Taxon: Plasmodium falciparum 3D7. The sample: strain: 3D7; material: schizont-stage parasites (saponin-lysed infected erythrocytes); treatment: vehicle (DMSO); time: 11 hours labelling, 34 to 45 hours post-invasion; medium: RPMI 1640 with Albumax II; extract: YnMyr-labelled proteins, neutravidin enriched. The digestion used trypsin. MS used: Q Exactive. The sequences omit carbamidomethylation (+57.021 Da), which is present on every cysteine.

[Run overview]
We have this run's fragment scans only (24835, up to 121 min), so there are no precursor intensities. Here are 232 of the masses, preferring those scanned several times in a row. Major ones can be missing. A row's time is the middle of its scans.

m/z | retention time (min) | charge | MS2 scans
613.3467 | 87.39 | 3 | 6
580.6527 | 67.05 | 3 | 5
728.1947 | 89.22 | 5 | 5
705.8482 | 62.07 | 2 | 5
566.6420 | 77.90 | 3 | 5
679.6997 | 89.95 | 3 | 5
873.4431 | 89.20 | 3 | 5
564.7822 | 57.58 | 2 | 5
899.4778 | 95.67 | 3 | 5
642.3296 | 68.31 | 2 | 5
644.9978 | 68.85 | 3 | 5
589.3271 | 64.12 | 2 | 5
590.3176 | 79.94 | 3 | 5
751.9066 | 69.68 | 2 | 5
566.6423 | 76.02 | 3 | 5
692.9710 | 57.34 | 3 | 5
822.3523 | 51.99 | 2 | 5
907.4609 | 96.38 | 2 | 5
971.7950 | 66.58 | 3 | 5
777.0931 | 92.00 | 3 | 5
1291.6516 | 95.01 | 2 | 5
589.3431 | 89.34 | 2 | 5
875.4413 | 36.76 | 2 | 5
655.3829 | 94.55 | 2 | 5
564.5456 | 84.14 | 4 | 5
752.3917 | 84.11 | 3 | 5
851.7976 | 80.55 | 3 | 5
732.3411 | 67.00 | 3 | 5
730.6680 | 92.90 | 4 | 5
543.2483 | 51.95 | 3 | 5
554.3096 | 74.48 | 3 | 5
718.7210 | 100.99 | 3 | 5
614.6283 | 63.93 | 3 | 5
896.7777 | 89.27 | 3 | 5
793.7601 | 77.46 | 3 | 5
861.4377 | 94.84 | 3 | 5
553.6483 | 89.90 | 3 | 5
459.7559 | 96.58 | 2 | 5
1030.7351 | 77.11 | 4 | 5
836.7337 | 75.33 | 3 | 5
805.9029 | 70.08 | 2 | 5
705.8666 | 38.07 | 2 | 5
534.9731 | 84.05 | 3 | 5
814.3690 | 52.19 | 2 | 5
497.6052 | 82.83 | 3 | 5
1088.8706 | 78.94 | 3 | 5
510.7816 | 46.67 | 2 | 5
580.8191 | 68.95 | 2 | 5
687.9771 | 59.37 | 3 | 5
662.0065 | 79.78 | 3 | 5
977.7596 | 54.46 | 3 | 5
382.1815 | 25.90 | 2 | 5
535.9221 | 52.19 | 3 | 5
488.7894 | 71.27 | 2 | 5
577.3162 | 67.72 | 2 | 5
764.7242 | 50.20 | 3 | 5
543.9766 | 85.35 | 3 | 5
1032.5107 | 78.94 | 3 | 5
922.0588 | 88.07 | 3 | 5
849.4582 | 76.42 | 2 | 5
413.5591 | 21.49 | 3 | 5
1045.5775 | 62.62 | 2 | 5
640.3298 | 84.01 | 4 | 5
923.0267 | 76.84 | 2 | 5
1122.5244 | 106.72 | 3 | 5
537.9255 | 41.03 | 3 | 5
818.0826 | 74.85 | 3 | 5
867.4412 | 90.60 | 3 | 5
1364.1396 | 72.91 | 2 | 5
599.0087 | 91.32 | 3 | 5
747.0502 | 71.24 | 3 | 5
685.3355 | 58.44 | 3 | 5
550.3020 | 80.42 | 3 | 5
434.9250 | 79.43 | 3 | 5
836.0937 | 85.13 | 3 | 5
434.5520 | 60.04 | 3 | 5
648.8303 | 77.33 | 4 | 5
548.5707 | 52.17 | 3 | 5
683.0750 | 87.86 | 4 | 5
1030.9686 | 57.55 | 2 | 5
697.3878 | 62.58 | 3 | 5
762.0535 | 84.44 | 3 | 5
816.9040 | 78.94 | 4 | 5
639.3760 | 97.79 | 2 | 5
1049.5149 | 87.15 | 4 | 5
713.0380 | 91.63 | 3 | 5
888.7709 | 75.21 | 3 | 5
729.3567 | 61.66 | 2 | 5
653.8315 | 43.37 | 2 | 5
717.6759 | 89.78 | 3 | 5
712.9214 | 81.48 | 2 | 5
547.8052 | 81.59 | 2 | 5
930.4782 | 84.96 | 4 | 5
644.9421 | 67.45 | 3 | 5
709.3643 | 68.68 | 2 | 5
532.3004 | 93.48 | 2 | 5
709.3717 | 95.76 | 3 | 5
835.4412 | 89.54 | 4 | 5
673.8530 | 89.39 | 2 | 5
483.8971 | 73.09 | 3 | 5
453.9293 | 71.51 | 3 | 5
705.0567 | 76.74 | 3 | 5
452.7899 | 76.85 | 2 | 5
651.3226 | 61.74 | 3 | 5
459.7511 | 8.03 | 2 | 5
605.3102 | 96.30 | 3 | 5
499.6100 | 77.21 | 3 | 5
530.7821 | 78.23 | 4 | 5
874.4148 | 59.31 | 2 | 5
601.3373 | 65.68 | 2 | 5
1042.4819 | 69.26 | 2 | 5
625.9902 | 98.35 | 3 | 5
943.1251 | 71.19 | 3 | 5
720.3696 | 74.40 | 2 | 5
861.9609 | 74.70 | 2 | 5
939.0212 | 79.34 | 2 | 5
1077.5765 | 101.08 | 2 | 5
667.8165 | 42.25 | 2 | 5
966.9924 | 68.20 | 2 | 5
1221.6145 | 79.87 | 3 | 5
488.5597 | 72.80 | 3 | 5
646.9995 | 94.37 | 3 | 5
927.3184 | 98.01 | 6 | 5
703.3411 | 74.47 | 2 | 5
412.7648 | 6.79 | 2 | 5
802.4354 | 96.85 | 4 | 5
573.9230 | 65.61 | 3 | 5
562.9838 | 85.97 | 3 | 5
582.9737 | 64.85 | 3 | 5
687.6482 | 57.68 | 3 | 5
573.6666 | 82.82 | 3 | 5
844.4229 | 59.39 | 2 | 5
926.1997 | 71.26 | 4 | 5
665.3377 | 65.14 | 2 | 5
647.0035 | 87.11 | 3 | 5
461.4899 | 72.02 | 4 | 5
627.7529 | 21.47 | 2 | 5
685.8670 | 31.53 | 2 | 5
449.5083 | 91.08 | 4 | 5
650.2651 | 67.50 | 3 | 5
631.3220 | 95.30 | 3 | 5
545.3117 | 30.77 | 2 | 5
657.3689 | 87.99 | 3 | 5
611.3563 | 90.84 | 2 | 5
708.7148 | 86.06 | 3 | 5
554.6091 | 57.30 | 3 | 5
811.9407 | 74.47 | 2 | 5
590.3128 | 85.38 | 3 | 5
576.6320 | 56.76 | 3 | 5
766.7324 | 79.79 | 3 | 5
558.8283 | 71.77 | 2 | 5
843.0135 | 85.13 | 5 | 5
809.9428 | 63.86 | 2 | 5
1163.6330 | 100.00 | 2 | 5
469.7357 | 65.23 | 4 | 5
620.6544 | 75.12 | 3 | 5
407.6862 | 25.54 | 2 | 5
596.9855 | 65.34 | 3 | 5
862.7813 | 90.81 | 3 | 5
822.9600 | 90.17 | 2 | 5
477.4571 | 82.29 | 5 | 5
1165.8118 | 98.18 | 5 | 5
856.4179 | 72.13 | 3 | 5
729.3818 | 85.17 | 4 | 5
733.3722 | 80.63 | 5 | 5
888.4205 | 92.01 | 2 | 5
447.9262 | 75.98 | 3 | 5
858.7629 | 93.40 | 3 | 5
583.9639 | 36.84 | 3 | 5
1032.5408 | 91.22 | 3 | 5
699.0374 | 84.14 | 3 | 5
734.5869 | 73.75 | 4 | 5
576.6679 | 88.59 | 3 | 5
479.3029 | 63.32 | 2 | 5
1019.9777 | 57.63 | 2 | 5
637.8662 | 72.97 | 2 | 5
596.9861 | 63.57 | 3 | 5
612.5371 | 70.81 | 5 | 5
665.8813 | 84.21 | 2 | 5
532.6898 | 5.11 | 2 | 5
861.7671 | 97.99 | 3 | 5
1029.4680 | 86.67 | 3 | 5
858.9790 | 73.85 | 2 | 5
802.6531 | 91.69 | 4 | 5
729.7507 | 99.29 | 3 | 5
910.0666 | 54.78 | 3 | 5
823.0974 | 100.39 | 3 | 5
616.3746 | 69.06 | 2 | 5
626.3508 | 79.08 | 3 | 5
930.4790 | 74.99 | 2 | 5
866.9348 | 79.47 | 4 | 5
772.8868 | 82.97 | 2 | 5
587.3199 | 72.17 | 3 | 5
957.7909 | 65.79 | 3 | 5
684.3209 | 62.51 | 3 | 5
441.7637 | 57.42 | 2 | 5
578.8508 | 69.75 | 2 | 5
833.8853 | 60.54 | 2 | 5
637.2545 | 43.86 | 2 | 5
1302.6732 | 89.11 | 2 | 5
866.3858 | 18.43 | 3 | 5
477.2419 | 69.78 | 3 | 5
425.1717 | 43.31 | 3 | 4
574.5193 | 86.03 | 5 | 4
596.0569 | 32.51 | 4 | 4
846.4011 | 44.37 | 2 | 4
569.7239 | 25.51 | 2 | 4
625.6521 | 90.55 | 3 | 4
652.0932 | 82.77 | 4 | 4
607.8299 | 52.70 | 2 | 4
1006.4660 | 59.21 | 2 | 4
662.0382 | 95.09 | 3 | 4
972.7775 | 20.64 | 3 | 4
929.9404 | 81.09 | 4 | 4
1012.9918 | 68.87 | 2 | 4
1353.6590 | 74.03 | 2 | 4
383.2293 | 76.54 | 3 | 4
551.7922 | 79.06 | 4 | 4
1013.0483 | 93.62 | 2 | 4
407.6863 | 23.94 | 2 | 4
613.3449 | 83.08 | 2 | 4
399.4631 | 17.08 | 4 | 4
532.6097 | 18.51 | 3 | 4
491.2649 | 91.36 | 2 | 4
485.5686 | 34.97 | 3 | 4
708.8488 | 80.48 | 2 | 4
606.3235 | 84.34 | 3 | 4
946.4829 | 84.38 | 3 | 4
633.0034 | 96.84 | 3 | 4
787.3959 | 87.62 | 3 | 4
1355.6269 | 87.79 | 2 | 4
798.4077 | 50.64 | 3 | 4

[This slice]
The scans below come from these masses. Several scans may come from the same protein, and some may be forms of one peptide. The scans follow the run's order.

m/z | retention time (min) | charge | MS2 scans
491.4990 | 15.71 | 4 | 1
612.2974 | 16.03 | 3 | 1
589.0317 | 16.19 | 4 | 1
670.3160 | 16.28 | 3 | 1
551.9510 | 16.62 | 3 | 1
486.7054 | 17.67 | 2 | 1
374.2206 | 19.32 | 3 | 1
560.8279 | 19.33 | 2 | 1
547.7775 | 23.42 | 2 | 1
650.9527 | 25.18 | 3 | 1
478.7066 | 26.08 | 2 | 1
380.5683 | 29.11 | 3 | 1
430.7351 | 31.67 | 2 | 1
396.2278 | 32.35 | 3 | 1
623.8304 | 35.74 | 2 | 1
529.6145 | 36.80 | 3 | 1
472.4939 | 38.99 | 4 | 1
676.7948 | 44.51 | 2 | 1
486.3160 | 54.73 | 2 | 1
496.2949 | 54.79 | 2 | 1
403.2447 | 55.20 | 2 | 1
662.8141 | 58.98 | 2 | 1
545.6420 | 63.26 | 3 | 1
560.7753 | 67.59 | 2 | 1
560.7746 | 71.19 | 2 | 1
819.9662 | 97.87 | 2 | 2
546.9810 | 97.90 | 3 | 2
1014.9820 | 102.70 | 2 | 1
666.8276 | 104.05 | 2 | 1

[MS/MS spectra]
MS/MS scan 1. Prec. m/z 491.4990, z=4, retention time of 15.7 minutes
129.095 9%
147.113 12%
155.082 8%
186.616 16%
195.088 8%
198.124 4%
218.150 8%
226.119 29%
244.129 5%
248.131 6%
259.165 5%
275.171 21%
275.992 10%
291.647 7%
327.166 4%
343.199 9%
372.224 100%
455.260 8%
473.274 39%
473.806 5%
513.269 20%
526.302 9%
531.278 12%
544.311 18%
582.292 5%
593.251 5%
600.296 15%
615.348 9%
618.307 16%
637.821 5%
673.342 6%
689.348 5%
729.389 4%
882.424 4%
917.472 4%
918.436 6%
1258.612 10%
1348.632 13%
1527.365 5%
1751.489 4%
What each peak is: 147.11 is y1 +K | 218.15 is y2 +A | 275.17 is y3 +G | 372.22 is y4 +P | 186.62 is y4²⁺ | 473.27 is y5 +T | 544.31 is y6 +A | 615.35 is y7 +A | 729.39 is y8 +N | 917.47 is y10 +ST | 637.82 is y13²⁺ +DNK | 673.34 is y14²⁺ +A | 343.20 is b3 +KVD | 531.28 is b5 +ST | 618.31 is b6 +S | 689.35 is b7 +A | 1348.63 is b13 | 455.26 is y5-H2O | 526.30 is y6-H2O | 513.27 is b5-H2O | 600.30 is b6-H2O | 155.08 is int PG | 226.12 is int PGA | 244.13 is int AAT | 327.17 is int ATPG
Putative peptide: KVDSTSADNKSTNAATPGAK
Probability correct: 0.98
From: Knob-associated histidine-rich protein (PF3D7_0202000, Q9TY99)

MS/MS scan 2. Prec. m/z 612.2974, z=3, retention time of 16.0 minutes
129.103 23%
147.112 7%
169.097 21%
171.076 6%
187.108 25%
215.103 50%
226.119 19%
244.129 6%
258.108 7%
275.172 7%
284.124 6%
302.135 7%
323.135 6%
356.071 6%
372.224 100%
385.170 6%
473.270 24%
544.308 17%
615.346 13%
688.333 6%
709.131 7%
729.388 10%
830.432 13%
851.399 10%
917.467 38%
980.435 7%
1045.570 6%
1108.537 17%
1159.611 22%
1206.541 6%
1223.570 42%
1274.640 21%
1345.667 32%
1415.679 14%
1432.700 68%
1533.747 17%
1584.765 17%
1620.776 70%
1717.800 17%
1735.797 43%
Against scan 1, this peptide measures about 128.10 Da lighter. Recurring here: scan 1's y1, y3, y4, y5, y6, y7, y8 and y10. Shifted by that mass: scan 1's b3 to 215.10 (b2 here).
What each peak is: 147.11 is y1 +K | 275.17 is y3 +GA | 372.22 is y4 +P | 473.27 is y5 +T | 544.31 is y6 +A | 615.35 is y7 +A | 729.39 is y8 +N | 830.43 is y9 +T | 917.47 is y10 +S | 1045.57 is y11 +K | 1159.61 is y12 +N | 1274.64 is y13 +D | 1345.67 is y14 +A | 1432.70 is y15 +S | 1533.75 is y16 +T | 1620.78 is y17 +S | 1735.80 is y18 +D | 215.10 is b2 +VD | 302.14 is b3 +S | 129.10 is y1-H2O | 1415.68 is y15-NH3 | 1717.80 is y18-H2O | 284.12 is b3-H2O | 385.17 is b4-H2O | 187.11 is a2 | 226.12 is int PGA | 244.13 is int AAT
Putative peptide: VDSTSADNKSTNAATPGAK
Probability correct: 0.99
From: Knob-associated histidine-rich protein (PF3D7_0202000, Q9TY99)

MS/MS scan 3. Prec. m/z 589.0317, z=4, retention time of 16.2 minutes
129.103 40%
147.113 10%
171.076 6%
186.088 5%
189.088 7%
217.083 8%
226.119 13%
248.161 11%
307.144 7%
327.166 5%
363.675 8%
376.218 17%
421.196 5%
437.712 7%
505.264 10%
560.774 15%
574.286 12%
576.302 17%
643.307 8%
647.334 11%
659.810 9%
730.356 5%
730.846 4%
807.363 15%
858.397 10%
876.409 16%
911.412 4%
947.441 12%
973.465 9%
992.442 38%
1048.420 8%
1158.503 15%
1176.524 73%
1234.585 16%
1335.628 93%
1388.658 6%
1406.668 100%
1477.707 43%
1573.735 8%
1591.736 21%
What each peak is: 147.11 is y1 +K | 248.16 is y2 +T | 376.22 is y4 +GA | 505.26 is y5 +E | 576.30 is y6 +A | 647.33 is y7 +A | 807.36 is y8 +C | 992.44 is y10 +GQ | 560.77 is y11²⁺ +K | 1234.59 is y12 +N | 1335.63 is y13 +T | 1406.67 is y14 +A | 1477.71 is y15 +A | 1591.74 is y16 +N | 217.08 is b2 +TD | 574.29 is b6 | 876.41 is b9 +STN | 947.44 is b10 +A | 129.10 is y1-H2O | 659.81 is y13-NH3²⁺ | 1388.66 is y14-H2O | 730.36 is y15-H2O²⁺ | 730.85 is y15-NH3²⁺ | 1573.74 is y16-H2O | 327.17 is b3-H2O | 643.31 is b7-H2O | 858.40 is b9-H2O | 189.09 is a2 | 186.09 is int NA
Putative peptide: TDKTGASTNAATNKGQCAAEGATK
Probability correct: 0.99
From: Knob-associated histidine-rich protein (PF3D7_0202000, Q9TY99)

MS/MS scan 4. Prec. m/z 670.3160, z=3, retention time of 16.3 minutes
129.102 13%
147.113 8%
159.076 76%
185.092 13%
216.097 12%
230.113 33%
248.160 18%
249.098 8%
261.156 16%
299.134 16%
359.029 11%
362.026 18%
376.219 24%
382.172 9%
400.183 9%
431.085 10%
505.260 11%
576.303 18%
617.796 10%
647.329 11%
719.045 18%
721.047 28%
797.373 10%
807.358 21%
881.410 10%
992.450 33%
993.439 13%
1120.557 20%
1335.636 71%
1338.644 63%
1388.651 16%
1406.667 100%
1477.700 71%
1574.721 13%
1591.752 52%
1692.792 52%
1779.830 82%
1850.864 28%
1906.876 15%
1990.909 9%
Against scan 3, the neutral mass is about 344.17 Da lighter. Shared peaks include that scan's y6, y7, y8, y10, y13, y14, y15 and y16. Moved by the same mass: that scan's b6 to 230.11 (b3 here).
What each peak is: 147.11 is y1 +K | 248.16 is y2 +T | 376.22 is y4 +GA | 505.26 is y5 +E | 576.30 is y6 +A | 647.33 is y7 +A | 807.36 is y8 +C | 992.45 is y10 +GQ | 1120.56 is y11 +K | 617.80 is y12²⁺ +N | 1335.64 is y13 +T | 1406.67 is y14 +A | 1477.70 is y15 +A | 1591.75 is y16 +N | 1692.79 is y17 +T | 1779.83 is y18 +S | 1850.86 is y19 +A | 159.08 is b2 +TG | 230.11 is b3 +A | 129.10 is y1-H2O | 1388.65 is y14-H2O | 1574.72 is y16-NH3 | 299.13 is b4-H2O | 400.18 is b5-H2O | 216.10 is int TN
Putative peptide: TGASTNAATNKGQCAAEGATK
Probability correct: 0.99
From: Knob-associated histidine-rich protein (PF3D7_0202000, Q9TY99)

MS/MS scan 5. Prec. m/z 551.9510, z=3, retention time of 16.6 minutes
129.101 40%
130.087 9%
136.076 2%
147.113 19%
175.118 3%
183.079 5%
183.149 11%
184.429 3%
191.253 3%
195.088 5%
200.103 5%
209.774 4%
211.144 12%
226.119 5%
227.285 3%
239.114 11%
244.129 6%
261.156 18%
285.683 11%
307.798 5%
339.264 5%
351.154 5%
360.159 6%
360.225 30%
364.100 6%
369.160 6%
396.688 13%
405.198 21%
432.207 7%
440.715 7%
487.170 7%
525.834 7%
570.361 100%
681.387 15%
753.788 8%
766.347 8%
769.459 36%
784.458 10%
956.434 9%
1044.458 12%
What each peak is: 147.11 is y1 +K | 261.16 is y2 +N | 360.23 is y3 +V | 570.36 is y5 +PI | 285.68 is y5²⁺ | 769.46 is y7 +AQ | 239.11 is b2 +TH | 956.43 is b9 | 129.10 is y1-H2O | 130.09 is y1-NH3 | 244.13 is y2-NH3 | 681.39 is y6-NH3 | 369.16 is b7-NH3²⁺ | 183.15 is int PI-CO | 200.10 is int AQ | 211.14 is int PI | 226.12 is int QP
Putative peptide: THKGENSMAQPIVNK
Probability correct: 0.99
From: Uncharacterized protein (PF3D7_0114500, Q8I2D5)

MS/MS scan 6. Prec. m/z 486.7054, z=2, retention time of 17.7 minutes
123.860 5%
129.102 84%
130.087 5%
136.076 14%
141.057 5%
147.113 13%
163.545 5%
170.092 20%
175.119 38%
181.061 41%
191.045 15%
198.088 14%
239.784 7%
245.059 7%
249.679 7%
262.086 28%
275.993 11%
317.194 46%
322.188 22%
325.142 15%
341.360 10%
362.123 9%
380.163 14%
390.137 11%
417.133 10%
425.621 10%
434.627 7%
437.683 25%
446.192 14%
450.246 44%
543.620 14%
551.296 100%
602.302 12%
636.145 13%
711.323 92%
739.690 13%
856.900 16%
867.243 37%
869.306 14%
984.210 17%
What each peak is: 175.12 is y1 +R | 322.19 is y2 +F | 450.25 is y3 +Q | 551.30 is y4 +T | 711.32 is y5 +C | 262.09 is b2 +NM(+15.99) | 198.09 is b2-CH4SO | 245.06 is b2-NH3
Putative peptide: NM(+15.99)CTQFR
Probability correct: 0.99
From: Rhoptry protein ROP14 (PF3D7_0613300, C6KSX6)

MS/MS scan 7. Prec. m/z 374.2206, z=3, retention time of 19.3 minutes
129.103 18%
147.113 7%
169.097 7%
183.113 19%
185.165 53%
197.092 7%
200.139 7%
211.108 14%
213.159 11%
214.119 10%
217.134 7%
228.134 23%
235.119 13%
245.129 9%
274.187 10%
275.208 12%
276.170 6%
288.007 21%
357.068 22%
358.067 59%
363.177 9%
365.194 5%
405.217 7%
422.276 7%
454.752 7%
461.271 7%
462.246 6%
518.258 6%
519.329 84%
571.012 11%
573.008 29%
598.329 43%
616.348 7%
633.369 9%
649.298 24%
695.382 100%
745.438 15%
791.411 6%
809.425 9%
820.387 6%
What each peak is: 147.11 is y1 +K | 461.27 is y4 +QVS | 598.33 is y5 +H | 695.38 is y6 +P | 809.43 is y7 +N | 405.22 is y7²⁺ | 454.75 is y8²⁺ +V | 213.16 is b2 +VI | 129.10 is y1-H2O | 791.41 is y7-H2O | 185.17 is a2 | 363.18 is int PHQ | 365.19 is int HQV | 462.25 is int PHQV
Putative peptide: VIVNPHQVSK
Probability correct: 0.99
From: Rhoptry protein ROP14 (PF3D7_0613300, C6KSX6)

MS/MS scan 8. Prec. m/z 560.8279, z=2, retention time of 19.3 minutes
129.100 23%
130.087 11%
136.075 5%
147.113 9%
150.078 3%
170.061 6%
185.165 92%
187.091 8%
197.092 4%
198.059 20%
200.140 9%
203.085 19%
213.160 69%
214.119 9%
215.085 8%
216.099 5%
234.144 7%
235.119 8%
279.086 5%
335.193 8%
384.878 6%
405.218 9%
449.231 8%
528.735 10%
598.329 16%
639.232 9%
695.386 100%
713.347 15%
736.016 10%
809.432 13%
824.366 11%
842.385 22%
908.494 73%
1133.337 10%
The same neutral mass as scan 7, in a different charge state and at about the same time. Shared peaks include scan 7's b2, y1, y5, y6, y7 and y7²⁺.
What each peak is: 147.11 is y1 +K | 234.14 is y2 +S | 598.33 is y5 +HQV | 695.39 is y6 +P | 809.43 is y7 +N | 405.22 is y7²⁺ | 908.49 is y8 +V | 213.16 is b2 +VI | 130.09 is y1-NH3 | 185.17 is a2 | 214.12 is int VN | 235.12 is int PH
Putative peptide: VIVNPHQVSK
Probability correct: 0.99
From: Rhoptry protein ROP14 (PF3D7_0613300, C6KSX6)

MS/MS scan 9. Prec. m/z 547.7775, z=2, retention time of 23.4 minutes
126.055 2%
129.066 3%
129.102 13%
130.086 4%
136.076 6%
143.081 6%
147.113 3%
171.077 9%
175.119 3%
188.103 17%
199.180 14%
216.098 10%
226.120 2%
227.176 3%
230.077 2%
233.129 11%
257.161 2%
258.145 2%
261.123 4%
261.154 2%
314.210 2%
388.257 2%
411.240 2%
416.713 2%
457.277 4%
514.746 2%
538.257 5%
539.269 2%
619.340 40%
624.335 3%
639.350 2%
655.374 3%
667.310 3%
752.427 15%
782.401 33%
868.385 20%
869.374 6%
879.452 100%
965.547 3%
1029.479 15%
What each peak is: 147.11 is y1 +K | 388.26 is y3 +LQ | 619.34 is y6 +GSS | 782.40 is y7 +Y | 879.45 is y8 +P | 216.10 is b2 +NT | 129.10 is y1-H2O | 130.09 is y1-NH3 | 257.16 is y2-H2O | 258.15 is y2-NH3 | 457.28 is y4-H2O | 188.10 is a2 | 539.27 is p-NH3²⁺ | 233.13 is int PY-CO | 261.12 is int PY | 136.08 is Y immonium
Putative peptide: NTPYGSSLQK
Probability correct: 0.99
From: Uncharacterized protein (PF3D7_0520800, A0A5K1K8L5)

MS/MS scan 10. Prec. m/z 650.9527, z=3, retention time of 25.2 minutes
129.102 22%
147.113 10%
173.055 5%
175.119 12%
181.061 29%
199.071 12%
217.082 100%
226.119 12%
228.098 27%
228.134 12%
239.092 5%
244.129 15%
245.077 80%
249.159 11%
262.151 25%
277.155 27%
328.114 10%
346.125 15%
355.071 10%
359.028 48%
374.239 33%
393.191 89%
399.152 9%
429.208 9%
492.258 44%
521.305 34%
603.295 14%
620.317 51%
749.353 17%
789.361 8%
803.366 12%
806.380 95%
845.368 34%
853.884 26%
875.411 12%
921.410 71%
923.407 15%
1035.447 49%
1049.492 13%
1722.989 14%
What each peak is: 175.12 is y1 +R | 262.15 is y2 +S | 393.19 is y3 +M | 492.26 is y4 +V | 620.32 is y5 +Q | 749.35 is y6 +E | 806.38 is y7 +G | 921.41 is y8 +N(+0.98) | 1035.45 is y9 +N | 803.37 is y15²⁺ | 853.88 is y16²⁺ +T | 245.08 is b2 +DE | 346.13 is b3 +T | 845.37 is b8 | 603.30 is y5-NH3 | 789.36 is y7-NH3 | 328.11 is b3-H2O | 399.15 is b4-H2O | 217.08 is a2 | 173.06 is int N(+0.98)G | 228.13 is int QV | 244.13 is int DK | 429.21 is int ADKN
Putative peptide: DETADKNAANN(+0.98)GEQVMSR
Probability correct: 0.98
From: Knob-associated histidine-rich protein (PF3D7_0202000, Q9TY99)

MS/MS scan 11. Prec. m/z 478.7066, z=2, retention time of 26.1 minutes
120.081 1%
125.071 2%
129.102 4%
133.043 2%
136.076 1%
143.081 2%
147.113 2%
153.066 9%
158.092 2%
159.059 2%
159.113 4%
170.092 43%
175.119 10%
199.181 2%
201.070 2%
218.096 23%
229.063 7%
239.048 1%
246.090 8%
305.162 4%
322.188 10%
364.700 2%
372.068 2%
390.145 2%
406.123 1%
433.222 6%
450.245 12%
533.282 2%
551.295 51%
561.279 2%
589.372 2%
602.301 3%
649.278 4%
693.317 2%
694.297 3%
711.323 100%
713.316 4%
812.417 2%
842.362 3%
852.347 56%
Against scan 6, this peptide measures about 16.00 Da lighter. Recurring here: that scan's y1, y2, y3, y4 and y5. Moved by the same mass: scan 6's b2 to 246.09.
What each peak is: 175.12 is y1 +R | 322.19 is y2 +F | 450.25 is y3 +Q | 551.30 is y4 +T | 711.32 is y5 +C | 842.36 is y6 +M | 246.09 is b2 +NM | 406.12 is b3 +C | 158.09 is y1-NH3 | 305.16 is y2-NH3 | 433.22 is y3-NH3 | 533.28 is y4-H2O | 693.32 is y5-H2O | 694.30 is y5-NH3 | 229.06 is b2-NH3 | 218.10 is a2 | 390.15 is int CTQ | 120.08 is F immonium | 133.04 is C(cam) immonium
Putative peptide: NMCTQFR
Probability correct: 0.99
From: Rhoptry protein ROP14 (PF3D7_0613300, C6KSX6)

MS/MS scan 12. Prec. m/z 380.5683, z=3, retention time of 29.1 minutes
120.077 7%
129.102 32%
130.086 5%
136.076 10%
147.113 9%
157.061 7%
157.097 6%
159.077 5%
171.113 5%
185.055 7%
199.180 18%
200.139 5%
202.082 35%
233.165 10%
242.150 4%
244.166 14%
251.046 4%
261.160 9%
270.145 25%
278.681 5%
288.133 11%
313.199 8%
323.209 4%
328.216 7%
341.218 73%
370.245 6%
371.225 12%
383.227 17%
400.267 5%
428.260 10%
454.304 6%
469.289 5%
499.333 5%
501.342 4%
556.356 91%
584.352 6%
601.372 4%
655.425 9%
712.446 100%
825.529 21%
What each peak is: 147.11 is y1 +K | 244.17 is y2 +P | 400.27 is y3 +R | 499.33 is y4 +V | 556.36 is y5 +G | 278.68 is y5²⁺ | 655.43 is y6 +V | 328.22 is y6²⁺ | 712.45 is y7 +G | 825.53 is y8 +I | 202.08 is b2 +SN | 129.10 is y1-H2O | 130.09 is y1-NH3 | 185.06 is b2-NH3 | 157.10 is int GV | 171.11 is int IG | 313.20 is int GVR | 341.22 is int NII
Putative peptide: SNIIGVGVRPK
Probability correct: 0.99
From: 60S ribosomal protein L7a (PF3D7_1424400, Q8ILL2)

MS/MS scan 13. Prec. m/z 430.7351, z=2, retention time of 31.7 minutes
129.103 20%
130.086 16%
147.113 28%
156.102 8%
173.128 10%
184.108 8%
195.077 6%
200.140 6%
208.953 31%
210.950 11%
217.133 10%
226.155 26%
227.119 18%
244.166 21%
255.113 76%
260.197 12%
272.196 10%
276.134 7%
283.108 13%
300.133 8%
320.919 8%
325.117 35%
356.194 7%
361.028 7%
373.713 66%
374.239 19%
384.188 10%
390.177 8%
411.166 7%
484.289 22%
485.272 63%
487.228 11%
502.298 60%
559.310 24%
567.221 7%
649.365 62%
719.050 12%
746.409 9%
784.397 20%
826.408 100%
What each peak is: 147.11 is y1 +K | 260.20 is y2 +I | 374.24 is y3 +N | 502.30 is y4 +Q | 649.37 is y5 +F | 373.71 is y6²⁺ +P | 487.23 is b4 | 129.10 is y1-H2O | 130.09 is y1-NH3 | 484.29 is y4-H2O | 485.27 is y4-NH3 | 195.08 is b2-NH3 | 184.11 is a2 | 276.13 is int FQ | 356.19 is int QNI | 390.18 is int FQN
Putative peptide: NPFQNIK
Probability correct: 0.99
From: Rhoptry protein ROP14 (PF3D7_0613300, C6KSX6)

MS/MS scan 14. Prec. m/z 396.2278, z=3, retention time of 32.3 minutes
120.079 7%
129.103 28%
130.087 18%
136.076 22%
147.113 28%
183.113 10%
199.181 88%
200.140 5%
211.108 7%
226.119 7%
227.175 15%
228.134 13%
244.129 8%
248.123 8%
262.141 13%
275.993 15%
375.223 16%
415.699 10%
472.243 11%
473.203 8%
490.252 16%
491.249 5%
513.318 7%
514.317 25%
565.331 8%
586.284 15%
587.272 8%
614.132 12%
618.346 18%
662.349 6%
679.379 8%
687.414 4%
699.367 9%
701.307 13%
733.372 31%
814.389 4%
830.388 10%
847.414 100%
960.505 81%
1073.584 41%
What each peak is: 147.11 is y1 +K | 262.14 is y2 +D | 375.22 is y3 +I | 490.25 is y4 +D | 618.35 is y5 +K | 733.37 is y6 +D | 847.41 is y7 +N | 960.51 is y8 +L | 1073.58 is y9 +L | 227.18 is b2 +IL | 129.10 is y1-H2O | 130.09 is y1-NH3 | 244.13 is y2-H2O | 472.24 is y4-H2O | 830.39 is y7-NH3 | 415.70 is y7-NH3²⁺ | 199.18 is a2 | 200.14 is int LN-CO | 228.13 is int LN
Putative peptide: ILLNDKDIDK
Probability correct: 0.99
From: Rhoptry protein ROP14 (PF3D7_0613300, C6KSX6)

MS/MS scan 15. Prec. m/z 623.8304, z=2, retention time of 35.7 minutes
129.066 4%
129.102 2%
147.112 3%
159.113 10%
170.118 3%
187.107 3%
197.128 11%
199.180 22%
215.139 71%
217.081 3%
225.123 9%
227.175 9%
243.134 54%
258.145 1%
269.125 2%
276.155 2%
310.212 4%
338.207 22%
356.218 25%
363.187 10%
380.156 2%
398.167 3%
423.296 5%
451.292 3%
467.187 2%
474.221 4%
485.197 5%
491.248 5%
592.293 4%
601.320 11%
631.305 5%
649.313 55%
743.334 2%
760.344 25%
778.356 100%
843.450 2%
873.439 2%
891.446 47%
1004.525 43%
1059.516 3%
What each peak is: 147.11 is y1 +K | 276.16 is y2 +E | 363.19 is y3 +S | 491.25 is y4 +Q | 592.29 is y5 +T | 649.31 is y6 +G | 778.36 is y7 +E | 891.45 is y8 +I | 1004.53 is y9 +L | 243.13 is b2 +EI | 356.22 is b3 +L | 129.10 is y1-H2O | 258.15 is y2-H2O | 474.22 is y4-NH3 | 631.31 is y6-H2O | 760.34 is y7-H2O | 873.44 is y8-H2O | 225.12 is b2-H2O | 338.21 is b3-H2O | 451.29 is b4-H2O | 215.14 is a2 | 199.18 is int IL-CO | 217.08 is int SE | 227.18 is int IL
Putative peptide: EILIEGTQSEK
Probability correct: 0.99
From: Rhoptry protein ROP14 (PF3D7_0613300, C6KSX6)

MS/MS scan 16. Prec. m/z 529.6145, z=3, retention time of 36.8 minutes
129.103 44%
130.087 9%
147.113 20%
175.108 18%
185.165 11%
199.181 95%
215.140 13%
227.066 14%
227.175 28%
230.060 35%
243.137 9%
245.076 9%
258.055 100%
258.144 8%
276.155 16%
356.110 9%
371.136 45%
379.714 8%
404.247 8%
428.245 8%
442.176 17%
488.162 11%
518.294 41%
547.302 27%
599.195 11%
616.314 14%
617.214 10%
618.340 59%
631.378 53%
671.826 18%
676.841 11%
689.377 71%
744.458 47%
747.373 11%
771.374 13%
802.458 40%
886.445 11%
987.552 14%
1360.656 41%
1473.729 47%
What each peak is: 147.11 is y1 +K | 276.16 is y2 +E | 404.25 is y3 +K | 518.29 is y4 +N | 631.38 is y5 +I | 744.46 is y6 +I | 987.55 is y8 +NE | 616.31 is y10²⁺ +DE | 1360.66 is y11 +E | 1473.73 is y12 +L | 227.18 is b2 +IL | 129.10 is y1-H2O | 130.09 is y1-NH3 | 258.14 is y2-H2O | 428.25 is y7-H2O²⁺ | 671.83 is y11-H2O²⁺ | 199.18 is a2 | 227.07 is int ED-H2O | 245.08 is int ED | 488.16 is int EDEN
Putative peptide: ILEDENEIINKEK
Probability correct: 0.99
From: Rhoptry protein ROP14 (PF3D7_0613300, C6KSX6)

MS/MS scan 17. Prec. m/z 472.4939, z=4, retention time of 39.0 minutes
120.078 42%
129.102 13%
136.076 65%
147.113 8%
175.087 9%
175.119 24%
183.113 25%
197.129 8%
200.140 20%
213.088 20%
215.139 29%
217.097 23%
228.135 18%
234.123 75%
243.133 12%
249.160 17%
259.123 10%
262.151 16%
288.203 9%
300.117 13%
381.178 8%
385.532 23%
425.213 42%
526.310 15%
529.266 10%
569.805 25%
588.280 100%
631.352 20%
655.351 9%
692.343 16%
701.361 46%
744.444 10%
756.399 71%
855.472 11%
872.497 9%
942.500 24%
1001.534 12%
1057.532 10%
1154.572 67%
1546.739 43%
What each peak is: 175.12 is y1 +R | 631.35 is y5 | 744.44 is y6 +I | 872.50 is y7 +Q | 1001.53 is y8 +E | 569.81 is y9²⁺ +H | 692.34 is y11²⁺ +NM | 1546.74 is y12 +Y | 228.14 is b2 +LN | 855.47 is y7-NH3 | 200.14 is a2 | 136.08 is Y immonium
Putative peptide: LNLYNMHEQIEQAKR
Probability correct: 0.99
From: Rhoptry protein ROP14 (PF3D7_0613300, C6KSX6)
Another precursor seems to contribute: NFPDSVTETHLR, 3+, precursor 472.57. Ions: 288.20 is y2 | 526.31 is y4 | 655.35 is y5 | 756.40 is y6 | 942.50 is y8 | 1057.53 is y9

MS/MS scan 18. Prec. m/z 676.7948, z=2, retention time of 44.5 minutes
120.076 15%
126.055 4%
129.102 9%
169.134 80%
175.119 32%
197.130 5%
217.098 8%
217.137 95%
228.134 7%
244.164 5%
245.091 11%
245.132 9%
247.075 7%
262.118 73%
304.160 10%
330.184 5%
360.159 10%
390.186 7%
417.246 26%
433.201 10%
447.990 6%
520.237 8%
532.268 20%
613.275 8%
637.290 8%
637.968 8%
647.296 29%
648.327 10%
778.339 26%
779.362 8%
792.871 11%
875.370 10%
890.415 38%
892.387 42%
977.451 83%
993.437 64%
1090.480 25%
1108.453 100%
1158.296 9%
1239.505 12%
What each peak is: 175.12 is y1 +R | 304.16 is y2 +E | 417.25 is y3 +I | 532.27 is y4 +D | 647.30 is y5 +D | 778.34 is y6 +M | 892.39 is y7 +N | 993.44 is y8 +T | 1108.45 is y9 +D | 1239.51 is y10 +M | 245.13 is b2 +IM | 360.16 is b3 +D | 875.37 is y7-NH3 | 217.14 is a2 | 247.08 is int MD
Putative peptide: IMDTNMDDIER
Probability correct: 0.99
From: Rhoptry protein ROP14 (PF3D7_0613300, C6KSX6)

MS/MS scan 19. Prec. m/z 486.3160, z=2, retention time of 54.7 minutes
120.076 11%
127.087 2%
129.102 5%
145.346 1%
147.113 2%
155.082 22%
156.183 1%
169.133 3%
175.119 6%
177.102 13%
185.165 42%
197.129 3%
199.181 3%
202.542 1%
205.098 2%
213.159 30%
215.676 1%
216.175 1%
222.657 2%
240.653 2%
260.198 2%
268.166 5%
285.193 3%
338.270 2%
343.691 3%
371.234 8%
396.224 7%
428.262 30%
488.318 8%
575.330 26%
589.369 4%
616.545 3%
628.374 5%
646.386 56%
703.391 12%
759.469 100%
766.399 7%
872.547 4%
What each peak is: 175.12 is y1 +R | 488.32 is y4 +SLI | 589.37 is y5 +T | 646.39 is y6 +G | 759.47 is y7 +I | 872.55 is y8 +L | 213.16 is b2 +VL | 628.37 is y6-H2O | 371.23 is y7-H2O²⁺ | 428.26 is y8-NH3²⁺ | 185.17 is a2
Putative peptide: VLIGTSLIR
Probability correct: 0.98
From: Rhoptry protein ROP14 (PF3D7_0613300, C6KSX6)

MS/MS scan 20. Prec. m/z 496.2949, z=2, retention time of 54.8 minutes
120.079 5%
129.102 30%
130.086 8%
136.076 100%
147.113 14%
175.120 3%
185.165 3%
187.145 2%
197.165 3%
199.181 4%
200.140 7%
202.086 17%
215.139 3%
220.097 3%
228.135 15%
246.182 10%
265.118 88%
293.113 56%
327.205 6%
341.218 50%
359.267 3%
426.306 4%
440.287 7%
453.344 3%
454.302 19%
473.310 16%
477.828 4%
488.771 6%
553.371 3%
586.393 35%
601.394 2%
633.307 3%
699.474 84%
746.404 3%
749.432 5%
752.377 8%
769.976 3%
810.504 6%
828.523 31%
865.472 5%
What each peak is: 147.11 is y1 +K | 246.18 is y2 +V | 359.27 is y3 +I | 473.31 is y4 +N | 586.39 is y5 +I | 699.47 is y6 +I | 828.52 is y7 +E | 293.11 is b2 +YE | 746.40 is b6 | 129.10 is y1-H2O | 130.09 is y1-NH3 | 810.50 is y7-H2O | 265.12 is a2 | 200.14 is int IN-CO | 228.14 is int IN | 327.21 is int NIV | 341.22 is int IIN | 440.29 is int INIV | 454.30 is int IINI | 136.08 is Y immonium
Putative peptide: YEIINIVK
Probability correct: 0.99
From: Rhoptry protein ROP14 (PF3D7_0613300, C6KSX6)

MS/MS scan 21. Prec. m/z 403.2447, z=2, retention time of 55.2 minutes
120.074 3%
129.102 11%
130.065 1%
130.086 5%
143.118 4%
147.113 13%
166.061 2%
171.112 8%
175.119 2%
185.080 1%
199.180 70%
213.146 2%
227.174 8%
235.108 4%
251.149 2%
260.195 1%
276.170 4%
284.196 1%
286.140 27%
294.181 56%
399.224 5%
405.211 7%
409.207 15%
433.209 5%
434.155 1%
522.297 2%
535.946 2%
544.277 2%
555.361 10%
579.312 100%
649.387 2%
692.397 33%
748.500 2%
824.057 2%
What each peak is: 147.11 is y1 +K | 294.18 is y2 +F | 409.21 is y3 +D | 522.30 is y4 +I | 579.31 is y5 +G | 692.40 is y6 +I | 227.17 is b2 +II | 284.20 is b3 +G | 129.10 is y1-H2O | 130.09 is y1-NH3 | 276.17 is y2-H2O | 199.18 is a2 | 143.12 is int IG-CO | 171.11 is int IG | 286.14 is int GID | 399.22 is int IGID | 433.21 is int GIDF
Putative peptide: IIGIDFK
Probability correct: 0.95
From: Rhoptry protein ROP14 (PF3D7_0613300, C6KSX6)

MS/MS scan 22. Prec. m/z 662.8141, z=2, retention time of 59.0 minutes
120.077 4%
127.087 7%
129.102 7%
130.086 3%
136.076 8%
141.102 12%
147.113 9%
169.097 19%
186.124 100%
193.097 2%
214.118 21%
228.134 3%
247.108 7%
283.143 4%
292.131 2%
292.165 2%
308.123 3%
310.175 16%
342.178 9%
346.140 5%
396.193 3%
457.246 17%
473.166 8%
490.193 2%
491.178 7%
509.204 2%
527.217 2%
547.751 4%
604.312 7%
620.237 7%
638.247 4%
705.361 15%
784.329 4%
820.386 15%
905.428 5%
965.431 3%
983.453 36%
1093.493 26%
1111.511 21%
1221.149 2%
What each peak is: 147.11 is y1 +K | 310.18 is y2 +Y | 457.25 is y3 +F | 604.31 is y4 +F | 705.36 is y5 +T | 820.39 is y6 +D | 983.45 is y7 +Y | 1111.51 is y8 +Q | 214.12 is b2 +NV | 342.18 is b3 +Q | 129.10 is y1-H2O | 130.09 is y1-NH3 | 292.17 is y2-H2O | 965.43 is y7-H2O | 1093.49 is y8-H2O | 547.75 is y8-NH3²⁺ | 186.12 is a2 | 228.13 is int VQ | 292.13 is int QY | 396.19 is int TFF | 527.22 is int YDTF | 136.08 is Y immonium
Putative peptide: NVQYDTFFYK
Probability correct: 0.99
From: Rhoptry protein ROP14 (PF3D7_0613300, C6KSX6)

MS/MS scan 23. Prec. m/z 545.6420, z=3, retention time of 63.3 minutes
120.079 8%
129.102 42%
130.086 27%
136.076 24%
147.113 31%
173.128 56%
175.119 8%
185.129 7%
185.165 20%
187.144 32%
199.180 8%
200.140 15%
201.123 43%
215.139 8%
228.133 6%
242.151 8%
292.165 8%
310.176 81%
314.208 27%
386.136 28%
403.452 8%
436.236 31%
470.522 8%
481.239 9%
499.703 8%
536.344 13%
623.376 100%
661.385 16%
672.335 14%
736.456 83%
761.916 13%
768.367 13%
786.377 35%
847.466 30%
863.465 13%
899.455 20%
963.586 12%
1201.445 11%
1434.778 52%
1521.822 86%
What each peak is: 147.11 is y1 +K | 310.18 is y2 +Y | 536.34 is y4 +LL | 623.38 is y5 +S | 736.46 is y6 +L | 963.59 is y8 +NI | 1521.82 is y13 | 201.12 is b2 +LS | 672.34 is b6 | 786.38 is b7 +N | 899.46 is b8 +I | 129.10 is y1-H2O | 130.09 is y1-NH3 | 292.17 is y2-H2O | 768.37 is b7-H2O | 173.13 is a2 | 200.14 is int NI-CO | 228.13 is int NI | 314.21 is int ILS | 136.08 is Y immonium
Putative peptide: LSNNDKNILSLLYK
Probability correct: 0.99
From: Rhoptry protein ROP14 (PF3D7_0613300, C6KSX6)

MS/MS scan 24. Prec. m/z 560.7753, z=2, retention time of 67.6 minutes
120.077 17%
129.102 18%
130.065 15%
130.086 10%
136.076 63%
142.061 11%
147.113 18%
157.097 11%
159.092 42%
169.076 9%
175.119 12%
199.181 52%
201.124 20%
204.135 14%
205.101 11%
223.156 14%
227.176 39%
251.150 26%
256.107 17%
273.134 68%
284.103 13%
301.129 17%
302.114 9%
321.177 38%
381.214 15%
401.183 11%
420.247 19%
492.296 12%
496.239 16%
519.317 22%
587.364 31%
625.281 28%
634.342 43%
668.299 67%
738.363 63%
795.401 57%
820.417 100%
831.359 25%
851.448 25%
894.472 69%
What each peak is: 147.11 is y1 +K | 321.18 is y3 +SS | 420.25 is y4 +V | 519.32 is y5 +V | 634.34 is y6 +D | 820.42 is y7 +W | 301.13 is b2 +NW | 129.10 is y1-H2O | 130.09 is y1-NH3 | 284.10 is b2-NH3 | 273.13 is a2 | 401.18 is int WDV | 159.09 is W immonium
Putative peptide: NWWDVVSSK
Probability correct: 0.99
From: Rhoptry protein ROP14 (PF3D7_0613300, C6KSX6)
Another precursor seems to contribute: HISSNEYIIEDSFK, 3+, precursor 561.27. Ions: 251.15 is b2 | 381.21 is y3 | 496.24 is y4 | 625.28 is y5 | 668.30 is b6 | 738.36 is y6 | 831.36 is b7 | 851.45 is y7

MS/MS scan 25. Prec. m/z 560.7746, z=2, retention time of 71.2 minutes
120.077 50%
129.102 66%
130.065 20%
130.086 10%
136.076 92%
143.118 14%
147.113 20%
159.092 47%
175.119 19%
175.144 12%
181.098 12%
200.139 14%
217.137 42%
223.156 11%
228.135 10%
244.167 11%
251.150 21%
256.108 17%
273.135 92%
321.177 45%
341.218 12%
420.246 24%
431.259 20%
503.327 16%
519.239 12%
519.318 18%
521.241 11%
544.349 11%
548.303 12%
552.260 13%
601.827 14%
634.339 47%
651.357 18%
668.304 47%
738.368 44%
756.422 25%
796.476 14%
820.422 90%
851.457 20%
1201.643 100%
The same precursor as scan 24, but 4 min later. Recurring here: scan 24's y1, y3, y4, y5, y6 and y7.
What each peak is: 147.11 is y1 +K | 321.18 is y3 +SS | 420.25 is y4 +V | 519.32 is y5 +V | 634.34 is y6 +D | 820.42 is y7 +W | 129.10 is y1-H2O | 130.09 is y1-NH3 | 273.14 is a2 | 552.26 is p-NH3²⁺ | 159.09 is W immonium
Putative peptide: NWWDVVSSK
Probability correct: 0.99
From: Rhoptry protein ROP14 (PF3D7_0613300, C6KSX6)

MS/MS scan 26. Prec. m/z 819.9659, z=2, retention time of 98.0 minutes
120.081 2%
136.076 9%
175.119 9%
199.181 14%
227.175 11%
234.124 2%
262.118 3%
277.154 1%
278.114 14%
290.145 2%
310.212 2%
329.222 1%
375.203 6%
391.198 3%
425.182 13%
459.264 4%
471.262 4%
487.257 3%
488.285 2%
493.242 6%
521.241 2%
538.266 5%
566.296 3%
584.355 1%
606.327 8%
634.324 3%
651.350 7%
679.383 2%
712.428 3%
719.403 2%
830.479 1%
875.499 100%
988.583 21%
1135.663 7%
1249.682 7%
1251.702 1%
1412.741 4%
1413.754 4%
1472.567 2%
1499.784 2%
What each peak is: 175.12 is y1 +R | 290.15 is y2 +D | 566.30 is y4 +YI | 679.38 is y5 +L | 875.50 is y7 +PV | 988.58 is y8 +I | 1135.66 is y9 +F | 1249.68 is y10 +N | 1412.74 is y11 +Y | 227.18 is b2 +LL | 651.35 is b5 +YNF | 487.26 is b4-NH3 | 634.32 is b5-NH3 | 199.18 is a2 | 234.12 is int NF-CO | 262.12 is int NF | 277.15 is int LY | 278.11 is int YN | 310.21 is int IPV | 375.20 is int NFI | 391.20 is int LYN | 425.18 is int YNF | 538.27 is int LYNF | 120.08 is F immonium | 136.08 is Y immonium | 1413.75 is y11+i
Putative peptide: LLYNFIPVLYIDR
Probability correct: 0.99
From: Rhoptry protein ROP14 (PF3D7_0613300, C6KSX6)

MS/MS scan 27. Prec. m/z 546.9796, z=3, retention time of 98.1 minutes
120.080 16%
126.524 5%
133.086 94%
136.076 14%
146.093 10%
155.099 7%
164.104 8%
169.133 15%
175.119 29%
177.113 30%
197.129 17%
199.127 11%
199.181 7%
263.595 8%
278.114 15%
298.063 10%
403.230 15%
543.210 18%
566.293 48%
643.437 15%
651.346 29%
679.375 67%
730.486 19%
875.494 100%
Same neutral mass as scan 26, at another charge and at about the same time. Shared peaks include that scan's b5, y1, y4, y5 and y7.
What each peak is: 175.12 is y1 +R | 403.23 is y3 +ID | 566.29 is y4 +Y | 679.38 is y5 +L | 875.49 is y7 +PV | 651.35 is b5 | 199.18 is a2 | 169.13 is int PV-CO | 197.13 is int PV | 278.11 is int YN | 120.08 is F immonium | 136.08 is Y immonium
Putative peptide: LLYNFIPVLYIDR
Probability correct: 0.99
From: Rhoptry protein ROP14 (PF3D7_0613300, C6KSX6)

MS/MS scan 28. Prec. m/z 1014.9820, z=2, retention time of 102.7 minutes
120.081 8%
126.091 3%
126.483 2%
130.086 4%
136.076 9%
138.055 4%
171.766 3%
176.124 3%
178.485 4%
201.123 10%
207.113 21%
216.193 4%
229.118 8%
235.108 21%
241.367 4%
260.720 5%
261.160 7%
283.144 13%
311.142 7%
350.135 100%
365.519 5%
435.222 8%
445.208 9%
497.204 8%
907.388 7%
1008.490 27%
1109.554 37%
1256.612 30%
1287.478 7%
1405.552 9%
What each peak is: 1008.49 is y9 | 1109.55 is y10 +T | 1256.61 is y11 +F | 235.11 is b2 +SF | 350.14 is b3 +D | 130.09 is y1-NH3 | 445.21 is b4-H2O | 207.11 is a2 | 201.12 is int DI-CO | 229.12 is int DI | 261.16 is int IF | 283.14 is int FY-CO | 311.14 is int FY | 120.08 is F immonium | 136.08 is Y immonium
Putative peptide: SFDIFYFTGFNSDDLIK
Probability correct: 0.90
From: Rhoptry protein ROP14 (PF3D7_0613300, C6KSX6)

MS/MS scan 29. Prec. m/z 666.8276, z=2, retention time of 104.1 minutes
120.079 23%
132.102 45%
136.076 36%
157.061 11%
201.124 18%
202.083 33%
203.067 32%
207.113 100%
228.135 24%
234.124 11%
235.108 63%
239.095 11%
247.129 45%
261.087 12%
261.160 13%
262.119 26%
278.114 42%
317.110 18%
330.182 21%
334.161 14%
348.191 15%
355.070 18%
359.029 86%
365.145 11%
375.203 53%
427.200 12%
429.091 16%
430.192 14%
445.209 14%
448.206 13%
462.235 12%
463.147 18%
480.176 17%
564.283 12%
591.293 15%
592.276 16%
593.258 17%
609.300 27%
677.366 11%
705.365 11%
What each peak is: 132.10 is y1 +L | 247.13 is y2 +D | 334.16 is y3 +S | 448.21 is y4 +N | 235.11 is b2 +SF | 348.19 is b3 +L | 462.24 is b4 +N | 609.30 is b5 +F | 430.19 is y4-H2O | 593.26 is y5-H2O | 330.18 is b3-H2O | 445.21 is b4-NH3 | 591.29 is b5-H2O | 592.28 is b5-NH3 | 705.37 is b6-NH3 | 207.11 is a2 | 202.08 is int NS | 203.07 is int SD | 228.14 is int LN | 234.12 is int NF-CO | 261.16 is int FL | 262.12 is int NF | 278.11 is int YN | 317.11 is int NSD | 365.15 is int YNS | 375.20 is int FLN | 480.18 is int YNSD | 120.08 is F immonium | 136.08 is Y immonium
Putative peptide: SFLNFLYNSDL
Probability correct: 0.99
From: Alpha/beta hydrolase, putative (PF3D7_0805000, C0H4R4)

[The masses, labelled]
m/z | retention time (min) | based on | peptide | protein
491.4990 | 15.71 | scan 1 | KVDSTSADNKSTNAATPGAK | Knob-associated histidine-rich protein (Q9TY99)
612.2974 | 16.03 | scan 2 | VDSTSADNKSTNAATPGAK | Knob-associated histidine-rich protein (Q9TY99)
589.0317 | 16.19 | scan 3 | TDKTGASTNAATNKGQCAAEGATK | Knob-associated histidine-rich protein (Q9TY99)
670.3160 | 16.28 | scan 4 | TGASTNAATNKGQCAAEGATK | Knob-associated histidine-rich protein (Q9TY99)
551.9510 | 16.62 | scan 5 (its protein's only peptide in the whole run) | THKGENSMAQPIVNK | Uncharacterized protein (Q8I2D5) (rests on one peptide)
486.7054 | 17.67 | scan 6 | NM(+15.99)CTQFR | Rhoptry protein ROP14 (C6KSX6)
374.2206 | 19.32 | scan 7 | VIVNPHQVSK | Rhoptry protein ROP14 (C6KSX6)
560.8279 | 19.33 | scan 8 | VIVNPHQVSK | Rhoptry protein ROP14 (C6KSX6)
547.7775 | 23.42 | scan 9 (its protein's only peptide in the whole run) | NTPYGSSLQK | Uncharacterized protein (A0A5K1K8L5) (rests on one peptide)
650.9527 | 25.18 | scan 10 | DETADKNAANN(+0.98)GEQVMSR | Knob-associated histidine-rich protein (Q9TY99)
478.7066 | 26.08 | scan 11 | NMCTQFR | Rhoptry protein ROP14 (C6KSX6)
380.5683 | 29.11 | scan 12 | SNIIGVGVRPK | 60S ribosomal protein L7a (Q8ILL2)
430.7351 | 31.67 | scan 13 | NPFQNIK | Rhoptry protein ROP14 (C6KSX6)
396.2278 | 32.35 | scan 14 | ILLNDKDIDK | Rhoptry protein ROP14 (C6KSX6)
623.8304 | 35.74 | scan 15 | EILIEGTQSEK | Rhoptry protein ROP14 (C6KSX6)
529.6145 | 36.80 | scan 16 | ILEDENEIINKEK | Rhoptry protein ROP14 (C6KSX6)
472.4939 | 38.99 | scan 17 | LNLYNMHEQIEQAKR | Rhoptry protein ROP14 (C6KSX6)
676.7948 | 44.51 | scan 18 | IMDTNMDDIER | Rhoptry protein ROP14 (C6KSX6)
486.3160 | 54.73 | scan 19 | VLIGTSLIR | Rhoptry protein ROP14 (C6KSX6)
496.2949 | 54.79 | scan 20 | YEIINIVK | Rhoptry protein ROP14 (C6KSX6)
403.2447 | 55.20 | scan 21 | IIGIDFK | Rhoptry protein ROP14 (C6KSX6)
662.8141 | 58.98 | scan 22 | NVQYDTFFYK | Rhoptry protein ROP14 (C6KSX6)
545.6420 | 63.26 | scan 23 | LSNNDKNILSLLYK | Rhoptry protein ROP14 (C6KSX6)
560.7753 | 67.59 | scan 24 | NWWDVVSSK | Rhoptry protein ROP14 (C6KSX6)
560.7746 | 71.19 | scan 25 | NWWDVVSSK | Rhoptry protein ROP14 (C6KSX6)
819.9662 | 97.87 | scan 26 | LLYNFIPVLYIDR | Rhoptry protein ROP14 (C6KSX6)
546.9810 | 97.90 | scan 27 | LLYNFIPVLYIDR | Rhoptry protein ROP14 (C6KSX6)
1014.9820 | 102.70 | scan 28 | SFDIFYFTGFNSDDLIK | Rhoptry protein ROP14 (C6KSX6)
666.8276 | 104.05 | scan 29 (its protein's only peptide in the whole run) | SFLNFLYNSDL | Alpha/beta hydrolase, putative (C0H4R4) (rests on one peptide)

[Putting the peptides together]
- Scans 1, 2, 3, 4 and 10: 5 peptides of Knob-associated histidine-rich protein (PF3D7_0202000, Q9TY99). These scans cover residues 491-510, 518-541 and 618-635 of its 654 residues.
- Scans 6, 7, 8, 11, 13, 14, 15, 16, 17, 18, 19, 20, 21, 22, 23, 24, 25, 26, 27 and 28: 16 peptides of Rhoptry protein ROP14 (PF3D7_0613300, C6KSX6). These scans cover residues 12-21, 43-52, 225-233, 347-354, 369-385, 697-707, 729-748, 777-797, 823-841, 848-862, 892-902, 916-922 and 978-990 of its 1422 residues.